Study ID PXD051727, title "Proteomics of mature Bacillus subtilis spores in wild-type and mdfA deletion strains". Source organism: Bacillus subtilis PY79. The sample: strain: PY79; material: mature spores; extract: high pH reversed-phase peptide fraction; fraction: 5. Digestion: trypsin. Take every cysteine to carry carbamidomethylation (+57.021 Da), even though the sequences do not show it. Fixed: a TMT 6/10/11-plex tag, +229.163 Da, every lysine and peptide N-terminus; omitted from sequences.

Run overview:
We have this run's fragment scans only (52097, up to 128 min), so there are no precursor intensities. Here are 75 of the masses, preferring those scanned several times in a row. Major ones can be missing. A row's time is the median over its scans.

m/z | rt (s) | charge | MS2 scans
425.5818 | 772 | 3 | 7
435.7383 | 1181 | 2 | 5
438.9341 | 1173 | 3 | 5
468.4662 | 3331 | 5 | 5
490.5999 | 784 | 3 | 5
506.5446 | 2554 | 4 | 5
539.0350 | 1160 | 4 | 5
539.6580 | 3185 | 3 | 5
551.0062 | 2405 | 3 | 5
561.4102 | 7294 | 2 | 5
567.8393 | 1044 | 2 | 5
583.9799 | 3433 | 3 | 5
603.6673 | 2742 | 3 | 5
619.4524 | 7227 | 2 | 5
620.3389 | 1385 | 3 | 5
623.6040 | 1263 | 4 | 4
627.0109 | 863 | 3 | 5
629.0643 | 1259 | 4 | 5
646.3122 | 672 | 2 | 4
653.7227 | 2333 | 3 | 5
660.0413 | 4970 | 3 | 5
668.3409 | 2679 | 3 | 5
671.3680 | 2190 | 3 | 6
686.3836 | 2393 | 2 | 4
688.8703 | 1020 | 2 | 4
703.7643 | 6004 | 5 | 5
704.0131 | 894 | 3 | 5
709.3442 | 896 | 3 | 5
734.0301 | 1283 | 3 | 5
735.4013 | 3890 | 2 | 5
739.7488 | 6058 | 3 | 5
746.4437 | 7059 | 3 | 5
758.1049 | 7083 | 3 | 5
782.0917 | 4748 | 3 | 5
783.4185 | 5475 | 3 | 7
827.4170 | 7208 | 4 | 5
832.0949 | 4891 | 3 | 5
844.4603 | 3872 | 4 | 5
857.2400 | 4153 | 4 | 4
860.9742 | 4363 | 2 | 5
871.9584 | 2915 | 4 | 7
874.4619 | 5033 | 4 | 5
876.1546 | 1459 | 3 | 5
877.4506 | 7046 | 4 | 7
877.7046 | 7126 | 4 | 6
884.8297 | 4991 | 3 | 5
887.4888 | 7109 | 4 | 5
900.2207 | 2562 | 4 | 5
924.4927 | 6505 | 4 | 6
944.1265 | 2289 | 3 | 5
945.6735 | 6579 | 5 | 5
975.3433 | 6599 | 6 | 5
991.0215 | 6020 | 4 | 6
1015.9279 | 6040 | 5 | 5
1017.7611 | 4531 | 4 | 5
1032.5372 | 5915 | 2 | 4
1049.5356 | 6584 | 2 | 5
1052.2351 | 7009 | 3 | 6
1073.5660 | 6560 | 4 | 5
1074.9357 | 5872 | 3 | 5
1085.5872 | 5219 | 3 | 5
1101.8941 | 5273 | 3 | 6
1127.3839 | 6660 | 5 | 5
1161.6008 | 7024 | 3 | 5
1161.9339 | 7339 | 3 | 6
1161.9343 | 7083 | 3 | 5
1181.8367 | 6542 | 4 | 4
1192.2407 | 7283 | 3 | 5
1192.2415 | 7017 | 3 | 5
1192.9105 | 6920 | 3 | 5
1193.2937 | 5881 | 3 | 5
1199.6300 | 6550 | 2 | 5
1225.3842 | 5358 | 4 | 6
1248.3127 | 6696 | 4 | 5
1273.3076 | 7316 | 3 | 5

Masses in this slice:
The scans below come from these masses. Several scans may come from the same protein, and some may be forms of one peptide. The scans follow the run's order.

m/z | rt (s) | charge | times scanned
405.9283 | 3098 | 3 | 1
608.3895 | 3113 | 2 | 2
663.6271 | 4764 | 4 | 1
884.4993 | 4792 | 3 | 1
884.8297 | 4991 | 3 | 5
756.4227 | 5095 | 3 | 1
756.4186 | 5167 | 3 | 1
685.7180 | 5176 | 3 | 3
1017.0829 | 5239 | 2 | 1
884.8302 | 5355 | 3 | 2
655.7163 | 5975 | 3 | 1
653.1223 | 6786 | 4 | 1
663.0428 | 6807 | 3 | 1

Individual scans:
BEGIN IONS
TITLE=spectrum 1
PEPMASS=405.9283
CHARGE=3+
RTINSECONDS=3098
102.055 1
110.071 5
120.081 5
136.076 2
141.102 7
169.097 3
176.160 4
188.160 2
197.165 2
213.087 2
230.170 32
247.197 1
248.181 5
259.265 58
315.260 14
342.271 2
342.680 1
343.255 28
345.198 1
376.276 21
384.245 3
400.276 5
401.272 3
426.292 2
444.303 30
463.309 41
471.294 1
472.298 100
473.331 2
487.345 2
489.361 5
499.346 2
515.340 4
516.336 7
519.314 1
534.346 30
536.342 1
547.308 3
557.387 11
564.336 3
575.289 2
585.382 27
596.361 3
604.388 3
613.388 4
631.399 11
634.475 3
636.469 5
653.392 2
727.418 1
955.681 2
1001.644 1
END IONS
First choice: IEIPASK
Assignment confidence: 0.60
Not ruled out: LEIPASK, 0.35
I/L variants: identical fragment masses.
Source protein: DNA-binding protein HU 1 (hbs, P08821) (or a close relative)
Assigned peaks (top candidate):
imm(E) 102.06
PA-CO internal 141.10
PA internal 169.10
intact tag 230.17
a1 315.26
b1 343.26
y1 376.28
a2 444.30
y2 463.31
b2 472.30
y3-H2O 516.34
y3 534.35
a3 557.39
b3 585.38
y4-H2O 613.39
y4 631.40

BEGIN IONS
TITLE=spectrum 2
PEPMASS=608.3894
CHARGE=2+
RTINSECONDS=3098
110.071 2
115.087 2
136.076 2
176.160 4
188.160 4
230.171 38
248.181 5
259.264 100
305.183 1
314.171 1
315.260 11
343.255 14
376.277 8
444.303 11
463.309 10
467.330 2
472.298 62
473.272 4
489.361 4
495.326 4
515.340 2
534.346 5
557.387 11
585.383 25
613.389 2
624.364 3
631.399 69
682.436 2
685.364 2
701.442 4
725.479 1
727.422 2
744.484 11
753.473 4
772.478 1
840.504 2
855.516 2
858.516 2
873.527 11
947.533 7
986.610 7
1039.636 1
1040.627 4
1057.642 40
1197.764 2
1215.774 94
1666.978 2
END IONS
First choice: IEIPASK
Assignment confidence: 0.60
Not ruled out: LEIPASK, 0.35
I/L variants: identical fragment masses.
Source protein: DNA-binding protein HU 1 (hbs, P08821) (or a close relative)
Assigned peaks (top candidate):
intact tag 230.17
a1 315.26
b1 343.26
y1 376.28
a2 444.30
y2 463.31
b2 472.30
y3 534.35
a3 557.39
b3 585.38
y4-H2O 613.39
y4 631.40
b4 682.44
a5 725.48
y5 744.48
b5 753.47
b6 840.50
y6-H2O 855.52
y6 873.53
precursor 1215.77

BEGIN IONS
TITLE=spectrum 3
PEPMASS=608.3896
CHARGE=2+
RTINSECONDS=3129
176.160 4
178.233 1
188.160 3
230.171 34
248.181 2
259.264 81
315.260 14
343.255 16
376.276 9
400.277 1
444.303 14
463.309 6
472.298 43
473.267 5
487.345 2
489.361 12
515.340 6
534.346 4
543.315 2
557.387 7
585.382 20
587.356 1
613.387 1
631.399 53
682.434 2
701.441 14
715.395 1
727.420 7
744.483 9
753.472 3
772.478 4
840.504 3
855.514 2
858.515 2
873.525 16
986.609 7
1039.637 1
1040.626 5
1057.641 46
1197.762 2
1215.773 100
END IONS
First choice: IEIPASK
Assignment confidence: 0.60
Not ruled out: LEIPASK, 0.35
I/L variants: identical fragment masses.
Source protein: DNA-binding protein HU 1 (hbs, P08821) (or a close relative)
Assigned peaks (top candidate):
intact tag 230.17
a1 315.26
b1 343.26
y1 376.28
a2 444.30
y2 463.31
b2 472.30
y3 534.35
a3 557.39
b3 585.38
y4-H2O 613.39
y4 631.40
b4 682.43
y5 744.48
b5 753.47
b6 840.50
y6-H2O 855.51
y6 873.53
precursor 1215.77

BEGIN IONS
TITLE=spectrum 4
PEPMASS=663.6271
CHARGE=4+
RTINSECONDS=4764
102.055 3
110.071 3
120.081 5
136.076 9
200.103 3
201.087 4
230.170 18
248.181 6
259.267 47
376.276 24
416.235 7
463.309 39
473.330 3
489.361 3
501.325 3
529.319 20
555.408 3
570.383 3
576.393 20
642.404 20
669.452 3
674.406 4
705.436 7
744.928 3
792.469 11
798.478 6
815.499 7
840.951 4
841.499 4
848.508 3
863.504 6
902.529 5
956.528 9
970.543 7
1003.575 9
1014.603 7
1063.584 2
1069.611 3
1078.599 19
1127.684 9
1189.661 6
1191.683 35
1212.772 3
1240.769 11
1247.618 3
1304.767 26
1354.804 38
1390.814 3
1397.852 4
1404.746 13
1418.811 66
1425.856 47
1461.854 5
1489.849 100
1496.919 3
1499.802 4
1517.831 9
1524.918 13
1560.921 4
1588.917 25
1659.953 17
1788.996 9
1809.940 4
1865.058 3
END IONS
First choice: M(+15.99)NKTELINAVAEASELSK
Assignment confidence: 0.99
Source protein: DNA-binding protein HU 1 (hbs, P08821)
Assigned peaks:
imm(E) 102.06
AE internal 201.09
intact tag 230.17
y1 376.28
y2 463.31
y3 576.39
y4 705.44
y5 792.47
b3 848.51
y6 863.50
b5-CH4SO 1014.60
y8 1063.58
b5 1078.60
b6-CH4SO 1127.68
b6 1191.68
b7-CH4SO 1240.77
b7 1304.77
b8-CH4SO 1354.80
a8 1390.81
b8 1418.81
b9-CH4SO 1425.86
a9 1461.85
b9 1489.85
b10-CH4SO 1524.92
a10 1560.92
b10 1588.92
b11 1659.95
b12 1789.00

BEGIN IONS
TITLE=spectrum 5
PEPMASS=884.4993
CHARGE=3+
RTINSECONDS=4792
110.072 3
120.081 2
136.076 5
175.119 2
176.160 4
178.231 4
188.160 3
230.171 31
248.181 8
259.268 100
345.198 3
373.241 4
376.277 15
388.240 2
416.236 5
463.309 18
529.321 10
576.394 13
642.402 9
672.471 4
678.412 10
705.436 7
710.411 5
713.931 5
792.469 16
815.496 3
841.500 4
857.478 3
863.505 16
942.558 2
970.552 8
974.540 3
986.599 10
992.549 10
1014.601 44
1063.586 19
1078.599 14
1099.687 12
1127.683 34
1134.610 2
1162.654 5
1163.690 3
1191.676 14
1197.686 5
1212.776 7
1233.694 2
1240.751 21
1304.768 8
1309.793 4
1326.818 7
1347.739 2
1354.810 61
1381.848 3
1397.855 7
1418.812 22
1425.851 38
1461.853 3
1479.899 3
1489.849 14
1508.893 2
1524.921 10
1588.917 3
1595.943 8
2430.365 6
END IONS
Same neutral mass as scan 4, in a different charge state and at about the same time. Recurring here: that scan's b10, y1, y2, y3, y4, y5, y6 and y8.
First choice: M(+15.99)NKTELINAVAEASELSK
Assignment confidence: 0.99
Source protein: DNA-binding protein HU 1 (hbs, P08821)
Assigned peaks:
intact tag 230.17
y1 376.28
y2 463.31
y3 576.39
y4 705.44
y5 792.47
y6 863.51
y7-H2O 974.54
y7 992.55
b5-CH4SO 1014.60
y8 1063.59
b5 1078.60
b6-CH4SO 1127.68
y9 1162.65
a6 1163.69
b6 1191.68
y10 1233.69
b7 1304.77
y11 1347.74
b8-CH4SO 1354.81
b8 1418.81
b9-CH4SO 1425.85
a9 1461.85
b9 1489.85
b10-CH4SO 1524.92
b10 1588.92
Probably mixed in: DAIIAQEYLTNWTSPGEKR [z=3] - y1 175.12, b2 416.24, b3 529.32, b4 642.40, y5 815.50, b6 841.50

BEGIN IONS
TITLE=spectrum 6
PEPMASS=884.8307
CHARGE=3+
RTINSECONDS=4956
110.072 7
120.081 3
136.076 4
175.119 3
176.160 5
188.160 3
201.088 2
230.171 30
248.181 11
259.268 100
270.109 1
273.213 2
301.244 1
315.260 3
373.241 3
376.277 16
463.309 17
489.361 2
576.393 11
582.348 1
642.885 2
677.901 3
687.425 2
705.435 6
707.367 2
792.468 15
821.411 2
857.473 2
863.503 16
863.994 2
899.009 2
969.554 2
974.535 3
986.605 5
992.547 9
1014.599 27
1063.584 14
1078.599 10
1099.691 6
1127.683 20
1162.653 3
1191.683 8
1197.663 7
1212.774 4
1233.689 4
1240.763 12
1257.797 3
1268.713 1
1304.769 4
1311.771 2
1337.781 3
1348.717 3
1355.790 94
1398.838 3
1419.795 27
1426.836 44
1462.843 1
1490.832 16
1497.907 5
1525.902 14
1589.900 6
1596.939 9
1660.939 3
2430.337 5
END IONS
Against scan 4, this peptide measures about 0.99 Da heavier. The peaks in common include that scan's b7, y1, y2, y3, y4, y5, y6 and y8. Shifted by that mass: that scan's b8 to 1419.80, b9 to 1490.83, b10 to 1589.90, b11 to 1660.94.
First choice: M(+15.99)NKTELIN(+0.98)AVAEASELSK
Assignment confidence: 0.99
Source protein: DNA-binding protein HU 1 (hbs, P08821)
Assigned peaks:
intact tag 230.17
y1 376.28
y2 463.31
y3 576.39
y4-H2O 687.43
y4 705.44
y5 792.47
y6 863.50
b14++ 974.54
y7 992.55
b5-CH4SO 1014.60
y8 1063.58
b5 1078.60
b6-CH4SO 1127.68
y9 1162.65
b6 1191.68
y10 1233.69
b7-CH4SO 1240.76
b7 1304.77
y11 1348.72
b8-CH4SO 1355.79
b8 1419.80
b9-CH4SO 1426.84
a9 1462.84
b9 1490.83
b10-CH4SO 1525.90
b10 1589.90
b11-CH4SO 1596.94
b11 1660.94

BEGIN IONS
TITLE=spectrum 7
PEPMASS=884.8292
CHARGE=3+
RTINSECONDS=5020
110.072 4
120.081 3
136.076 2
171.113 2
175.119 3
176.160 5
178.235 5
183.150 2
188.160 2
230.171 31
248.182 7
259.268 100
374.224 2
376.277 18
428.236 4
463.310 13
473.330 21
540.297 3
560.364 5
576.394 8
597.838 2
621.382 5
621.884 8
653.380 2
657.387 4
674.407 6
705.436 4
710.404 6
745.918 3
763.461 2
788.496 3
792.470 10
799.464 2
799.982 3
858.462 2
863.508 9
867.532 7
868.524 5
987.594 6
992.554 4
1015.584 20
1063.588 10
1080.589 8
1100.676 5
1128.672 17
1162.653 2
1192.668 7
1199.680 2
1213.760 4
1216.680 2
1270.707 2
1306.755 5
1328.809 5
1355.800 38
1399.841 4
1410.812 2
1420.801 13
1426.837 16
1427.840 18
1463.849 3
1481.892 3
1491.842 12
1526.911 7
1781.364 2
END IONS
The same precursor as scan 6. A modification may sit on another residue here, which would move the fragments between the two sites. The peaks in common include that scan's y2, y3, y4, y5, y6, y7, y8 and y9.
First choice: M(+15.99)N(+0.98)KTELINAVAEASELSK
Assignment confidence: 0.95
Source protein: DNA-binding protein HU 1 (hbs, P08821)
Assigned peaks:
intact tag 230.17
y1 376.28
b2-CH4SO 428.24
y2 463.31
b5++ 540.30
y3 576.39
b7++ 653.38
y4 705.44
b8++ 710.40
b9++ 745.92
y5 792.47
y6 863.51
y7 992.55
b5-CH4SO 1015.58
y8 1063.59
b6-CH4SO 1128.67
y9 1162.65
b6 1192.67
b8-CH4SO 1355.80
b9-CH4SO 1426.84
b9-CH4SO isotope 1427.84

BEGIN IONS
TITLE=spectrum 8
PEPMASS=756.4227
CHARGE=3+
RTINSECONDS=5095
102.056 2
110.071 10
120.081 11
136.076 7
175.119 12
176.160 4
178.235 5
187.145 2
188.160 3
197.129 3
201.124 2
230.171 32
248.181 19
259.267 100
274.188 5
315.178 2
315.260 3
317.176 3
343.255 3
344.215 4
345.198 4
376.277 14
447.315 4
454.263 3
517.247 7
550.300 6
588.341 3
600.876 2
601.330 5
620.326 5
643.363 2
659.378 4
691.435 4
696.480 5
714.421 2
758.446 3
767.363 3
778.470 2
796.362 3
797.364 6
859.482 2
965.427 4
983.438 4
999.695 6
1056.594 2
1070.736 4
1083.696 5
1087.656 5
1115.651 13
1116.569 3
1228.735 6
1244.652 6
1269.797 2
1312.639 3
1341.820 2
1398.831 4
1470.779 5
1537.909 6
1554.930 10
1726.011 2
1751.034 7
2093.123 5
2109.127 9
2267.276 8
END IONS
First choice: N(+0.98)GDKIQLIGFGN(+0.98)FEVR
Assignment confidence: 0.80
Not ruled out: N(+0.98)GDKIQLIGFGNFEVR selected as M+1, 0.15
The extra dalton could be deamidation or an isotope peak.
Source protein: DNA-binding protein HU 1 (hbs, P08821)
Assigned peaks (top candidate):
imm(E) 102.06
imm(F) 120.08
y1 175.12
intact tag 230.17
y2 274.19
b1 345.20
b3 517.25
y4 550.30
b12++ 859.48
a6 1087.66
b6 1115.65
b7 1228.74
b8 1341.82
b9 1398.83
b15 2093.12

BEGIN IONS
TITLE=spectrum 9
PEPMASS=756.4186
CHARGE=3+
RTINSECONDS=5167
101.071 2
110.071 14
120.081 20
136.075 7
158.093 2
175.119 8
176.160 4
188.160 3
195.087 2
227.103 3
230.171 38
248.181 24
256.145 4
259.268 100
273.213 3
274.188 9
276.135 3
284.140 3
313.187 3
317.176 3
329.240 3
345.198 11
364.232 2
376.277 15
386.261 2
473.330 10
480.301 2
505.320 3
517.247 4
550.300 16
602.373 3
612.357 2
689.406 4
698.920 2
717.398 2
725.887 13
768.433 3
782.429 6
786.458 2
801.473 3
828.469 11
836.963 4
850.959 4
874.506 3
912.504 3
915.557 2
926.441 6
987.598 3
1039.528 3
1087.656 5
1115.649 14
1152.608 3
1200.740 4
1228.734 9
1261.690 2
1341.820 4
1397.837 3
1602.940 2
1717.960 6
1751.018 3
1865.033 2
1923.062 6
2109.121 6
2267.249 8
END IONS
First choice: N(+0.98)GDKIQLIGFGN(+0.98)FEVR
Assignment confidence: 0.99
Source protein: DNA-binding protein HU 1 (hbs, P08821)
Assigned peaks:
imm(Q) 101.07
imm(F) 120.08
y1-NH3 158.09
y1 175.12
intact tag 230.17
y2 274.19
b1 345.20
b3 517.25
y4 550.30
b4 874.51
y8 926.44
b5 987.60
y9 1039.53
a6 1087.66
b6 1115.65
y10 1152.61
a7 1200.74
b7 1228.73
b8 1341.82
b11 1602.94
b12 1717.96
y13 1751.02
b13 1865.03
y15 1923.06
precursor 2267.25

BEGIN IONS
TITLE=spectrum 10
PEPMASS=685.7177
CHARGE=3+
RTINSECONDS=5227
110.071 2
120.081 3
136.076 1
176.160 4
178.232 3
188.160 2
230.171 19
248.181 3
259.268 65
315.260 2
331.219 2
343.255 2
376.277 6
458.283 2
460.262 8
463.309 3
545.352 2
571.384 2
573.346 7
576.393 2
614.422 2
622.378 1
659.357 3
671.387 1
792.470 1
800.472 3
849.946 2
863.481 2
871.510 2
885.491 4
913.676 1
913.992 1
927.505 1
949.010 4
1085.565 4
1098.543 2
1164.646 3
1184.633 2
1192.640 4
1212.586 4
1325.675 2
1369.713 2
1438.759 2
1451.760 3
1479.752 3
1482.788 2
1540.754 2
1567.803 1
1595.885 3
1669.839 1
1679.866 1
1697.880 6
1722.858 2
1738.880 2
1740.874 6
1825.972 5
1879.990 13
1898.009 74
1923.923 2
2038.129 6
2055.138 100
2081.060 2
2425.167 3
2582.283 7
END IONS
First choice: TELINAVAEASELSK plus a sodium ion in place of a proton (+21.982 Da), site not determined
Assignment confidence: 0.40
Source protein: DNA-binding protein HU 1 (hbs, P08821), if the peptide is right
Assigned peaks:
intact tag 230.17
b1 331.22
y1 376.28
b2 460.26
y2 463.31
a3 545.35
b3 573.35
y3 576.39
y5 792.47
b5 800.47
b6 871.51
y8 1085.57
a9 1164.65
y9 1184.63
b9 1192.64
y11 1369.71
a12 1451.76
b12 1479.75
y12 1482.79
y13 1595.89
b14 1679.87
precursor 2055.14

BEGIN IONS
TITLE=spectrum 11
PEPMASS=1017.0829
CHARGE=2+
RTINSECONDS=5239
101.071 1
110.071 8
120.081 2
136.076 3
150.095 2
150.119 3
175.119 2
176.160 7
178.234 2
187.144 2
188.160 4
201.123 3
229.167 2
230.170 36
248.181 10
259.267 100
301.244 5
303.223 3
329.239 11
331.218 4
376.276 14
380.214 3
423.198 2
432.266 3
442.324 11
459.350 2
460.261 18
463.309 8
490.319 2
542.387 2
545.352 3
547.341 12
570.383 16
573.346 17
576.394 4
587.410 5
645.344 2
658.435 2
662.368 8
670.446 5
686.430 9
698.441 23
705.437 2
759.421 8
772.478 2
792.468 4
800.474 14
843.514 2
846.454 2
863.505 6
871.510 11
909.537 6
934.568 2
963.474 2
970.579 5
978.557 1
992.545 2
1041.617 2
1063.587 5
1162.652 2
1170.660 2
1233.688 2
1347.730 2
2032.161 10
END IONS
Relative to scan 5, the neutral mass is about 618.32 Da lighter. Recurring here: that scan's y4, y5, y6, y7, y8, y9, y10 and y11. Shifted by that mass: scan 5's b6 to 573.35 (b3 here), b7 to 686.43 (b4 here), b8 to 800.47 (b5 here), b9 to 871.51 (b6 here), b10 to 970.58 (b7 here).
First choice: TELINAVAEASELSK
Assignment confidence: 0.99
Source protein: DNA-binding protein HU 1 (hbs, P08821)
Assigned peaks:
intact tag 230.17
a1 303.22
b1 331.22
y1 376.28
a2 432.27
b2 460.26
y2 463.31
a3 545.35
b3 573.35
y3 576.39
a4 658.44
b4 686.43
y4 705.44
a5 772.48
y5 792.47
b5 800.47
a6 843.51
y6 863.51
b6 871.51
b7 970.58
y7 992.55
b8 1041.62
y8 1063.59
y9 1162.65
b9 1170.66
y10 1233.69
y11 1347.73

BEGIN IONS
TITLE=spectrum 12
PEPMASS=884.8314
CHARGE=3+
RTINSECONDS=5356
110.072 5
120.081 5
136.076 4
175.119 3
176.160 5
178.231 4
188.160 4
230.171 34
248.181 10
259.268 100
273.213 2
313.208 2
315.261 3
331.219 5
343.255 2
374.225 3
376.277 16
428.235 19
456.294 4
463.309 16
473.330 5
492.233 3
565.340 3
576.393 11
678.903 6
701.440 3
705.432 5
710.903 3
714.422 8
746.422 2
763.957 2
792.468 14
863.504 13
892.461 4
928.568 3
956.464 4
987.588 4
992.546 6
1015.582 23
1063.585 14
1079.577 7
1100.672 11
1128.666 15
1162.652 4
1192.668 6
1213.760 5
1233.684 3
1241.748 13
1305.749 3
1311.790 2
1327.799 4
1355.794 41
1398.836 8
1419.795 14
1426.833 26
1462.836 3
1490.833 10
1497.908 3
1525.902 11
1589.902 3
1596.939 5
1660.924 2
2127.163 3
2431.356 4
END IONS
The same precursor as scan 6, but 7 min later. A modification may sit on another residue here, which would move the fragments between the two sites. Recurring here: scan 6's y3, y4, y5, y6, y7, y8, y9 and y10.
First choice: M(+15.99)N(+0.98)KTELINAVAEASELSK
Assignment confidence: 0.99
Source protein: DNA-binding protein HU 1 (hbs, P08821)
Assigned peaks:
intact tag 230.17
y1 376.28
b2-CH4SO 428.24
y2 463.31
b2 492.23
y3 576.39
KTEL internal 701.44
y4 705.43
y5 792.47
y6 863.50
y7 992.55
b5-CH4SO 1015.58
y8 1063.59
b5 1079.58
b6-CH4SO 1128.67
y9 1162.65
b6 1192.67
y10 1233.68
b7-CH4SO 1241.75
b7 1305.75
b8-CH4SO 1355.79
b8 1419.80
b9-CH4SO 1426.83
a9 1462.84
b9 1490.83
b10-CH4SO 1525.90
b10 1589.90
b11-CH4SO 1596.94
b11 1660.92

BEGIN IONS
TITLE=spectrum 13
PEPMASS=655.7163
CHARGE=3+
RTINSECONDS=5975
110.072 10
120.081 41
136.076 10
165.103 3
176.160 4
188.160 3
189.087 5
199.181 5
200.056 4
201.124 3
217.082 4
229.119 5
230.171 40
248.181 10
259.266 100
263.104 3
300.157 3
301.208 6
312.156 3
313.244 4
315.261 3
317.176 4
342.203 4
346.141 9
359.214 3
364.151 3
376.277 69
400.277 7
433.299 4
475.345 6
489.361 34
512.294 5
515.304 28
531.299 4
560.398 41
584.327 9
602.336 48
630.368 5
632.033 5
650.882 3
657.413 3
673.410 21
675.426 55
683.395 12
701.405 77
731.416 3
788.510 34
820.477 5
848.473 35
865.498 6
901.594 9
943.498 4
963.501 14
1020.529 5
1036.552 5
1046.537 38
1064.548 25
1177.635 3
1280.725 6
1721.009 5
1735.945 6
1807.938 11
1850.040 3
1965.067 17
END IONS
First choice: AVDSVFDTILDALK
Assignment confidence: 0.99
Source protein: DNA-binding protein HU 1 (hbs, P08821)
Assigned peaks:
imm(F) 120.08
DT-CO internal 189.09
LD-CO internal 201.12
DT internal 217.08
LD internal 229.12
intact tag 230.17
FD internal 263.10
LDA internal 300.16
b1 301.21
ILD internal 342.20
FDT-H2O internal 346.14
FDT internal 364.15
y1 376.28
b2 400.28
y2 489.36
b3 515.30
y3 560.40
b4-H2O 584.33
b4 602.34
y4-H2O 657.41
a5 673.41
y4 675.43
b5-H2O 683.40
b5 701.41
y5 788.51
a6 820.48
b6 848.47
y6 901.59
b7 963.50
a8 1036.55
b8-H2O 1046.54
b8 1064.55
b9 1177.64

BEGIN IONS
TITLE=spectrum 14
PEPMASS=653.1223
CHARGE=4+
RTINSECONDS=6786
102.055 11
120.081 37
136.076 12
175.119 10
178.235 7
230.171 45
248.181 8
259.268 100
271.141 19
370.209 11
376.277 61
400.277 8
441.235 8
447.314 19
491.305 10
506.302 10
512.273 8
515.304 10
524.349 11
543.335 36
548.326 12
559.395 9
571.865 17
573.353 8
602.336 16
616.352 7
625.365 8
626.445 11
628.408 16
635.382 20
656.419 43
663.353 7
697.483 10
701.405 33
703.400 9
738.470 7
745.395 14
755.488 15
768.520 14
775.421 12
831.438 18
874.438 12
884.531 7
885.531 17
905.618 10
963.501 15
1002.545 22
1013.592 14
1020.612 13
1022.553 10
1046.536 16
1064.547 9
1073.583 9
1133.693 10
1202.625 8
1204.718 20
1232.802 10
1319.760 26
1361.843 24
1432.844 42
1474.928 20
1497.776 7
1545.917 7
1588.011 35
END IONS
Relative to scan 13, this peptide measures about 644.33 Da heavier. Recurring here: that scan's b2, b3, b4, b5, b7, b8 and y1. Moved by the same mass: scan 13's y2 to 1133.69 (y6 here), y4 to 1319.76 (y8 here), y5 to 1432.84 (y9 here), y6 to 1545.92 (y10 here).
First choice: AVDSVFDTILDALKN(+0.98)GDK
Assignment confidence: 0.99
Source protein: DNA-binding protein HU 1 (hbs, P08821)
Assigned peaks:
imm(F) 120.08
intact tag 230.17
y1 376.28
b2 400.28
y2 491.31
b3 515.30
y3 548.33
b4 602.34
y4 663.35
b5 701.41
b7 963.50
y5 1020.61
b8-H2O 1046.54
b8 1064.55
y6 1133.69
y8 1319.76
y9 1432.84
y10 1545.92

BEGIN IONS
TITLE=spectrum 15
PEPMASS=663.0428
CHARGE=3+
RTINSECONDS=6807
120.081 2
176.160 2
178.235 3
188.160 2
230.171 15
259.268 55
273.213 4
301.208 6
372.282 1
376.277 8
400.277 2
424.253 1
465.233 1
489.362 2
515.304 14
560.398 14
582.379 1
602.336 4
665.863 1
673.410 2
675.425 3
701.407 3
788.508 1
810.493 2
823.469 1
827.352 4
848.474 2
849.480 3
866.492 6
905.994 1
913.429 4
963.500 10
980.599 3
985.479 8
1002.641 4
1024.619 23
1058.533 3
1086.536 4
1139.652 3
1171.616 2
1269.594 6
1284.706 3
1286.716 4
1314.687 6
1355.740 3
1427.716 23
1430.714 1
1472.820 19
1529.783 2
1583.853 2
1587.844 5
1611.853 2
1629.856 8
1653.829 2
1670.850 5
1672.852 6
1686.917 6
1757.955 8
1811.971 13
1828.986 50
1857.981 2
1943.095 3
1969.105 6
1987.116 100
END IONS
Relative to scan 13, this peptide measures about 21.98 Da heavier. Recurring here: scan 13's b4, b5, b6, y1, y2, y3, y4 and y5. Shifted by that mass: that scan's b7 to 985.48, b8 to 1086.54.
First choice: AVDSVFDTILDALK plus a sodium ion in place of a proton (+21.982 Da), site not determined
Assignment confidence: 0.90
Source protein: DNA-binding protein HU 1 (hbs, P08821)
Assigned peaks:
imm(F) 120.08
intact tag 230.17
a1 273.21
b1 301.21
a2 372.28
y1 376.28
b2 400.28
D(+21.98)TIL internal 465.23
y2 489.36
b3 515.30
y3 560.40
b4 602.34
a5 673.41
y4 675.43
b5 701.41
y5 788.51
b6 848.47
b7 985.48
y7 1002.64
a8 1058.53
b8 1086.54
y8 1139.65
y9 1286.72
b11 1427.72
y11 1472.82
a13 1583.85
y12 1587.84
b13 1611.85
y13 1686.92
precursor 1987.12

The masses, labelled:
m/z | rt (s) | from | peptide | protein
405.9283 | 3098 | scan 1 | IEIPASK (I or L uncertain) | hbs (or a close relative)
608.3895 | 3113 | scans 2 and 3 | IEIPASK (I or L uncertain) | hbs (or a close relative)
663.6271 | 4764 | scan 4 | M(+15.99)NKTELINAVAEASELSK | hbs
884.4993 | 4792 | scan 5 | M(+15.99)NKTELINAVAEASELSK | hbs
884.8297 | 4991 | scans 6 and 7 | M(+15.99)NKTELIN(+0.98)AVAEASELSK | hbs
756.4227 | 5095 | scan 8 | N(+0.98)GDKIQLIGFGN(+0.98)FEVR (uncertain) | hbs
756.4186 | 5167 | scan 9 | N(+0.98)GDKIQLIGFGN(+0.98)FEVR | hbs
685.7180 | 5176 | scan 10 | TELINAVAEASELSK plus a sodium ion in place of a proton (+21.982 Da), site not determined (only a guess) | hbs, if the peptide is right
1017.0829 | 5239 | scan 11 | TELINAVAEASELSK | hbs
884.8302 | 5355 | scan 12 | M(+15.99)N(+0.98)KTELINAVAEASELSK | hbs
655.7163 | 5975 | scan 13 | AVDSVFDTILDALK | hbs
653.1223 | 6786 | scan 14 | AVDSVFDTILDALKN(+0.98)GDK | hbs
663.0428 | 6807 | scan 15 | AVDSVFDTILDALK, carrying a sodium ion in place of a proton (+21.982 Da) at an undetermined site | hbs

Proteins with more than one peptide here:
- Scans 1, 2, 3, 4, 5, 6, 7, 8, 9, 11, 12, 13, 14 and 15: 6 peptides of DNA-binding protein HU 1 (hbs, P08821). These scans cover residues 1-18, 24-53 and 69-75 of its 92 residues. 1 of the peptides could also come from a close relative. Scan 10 may belong here too.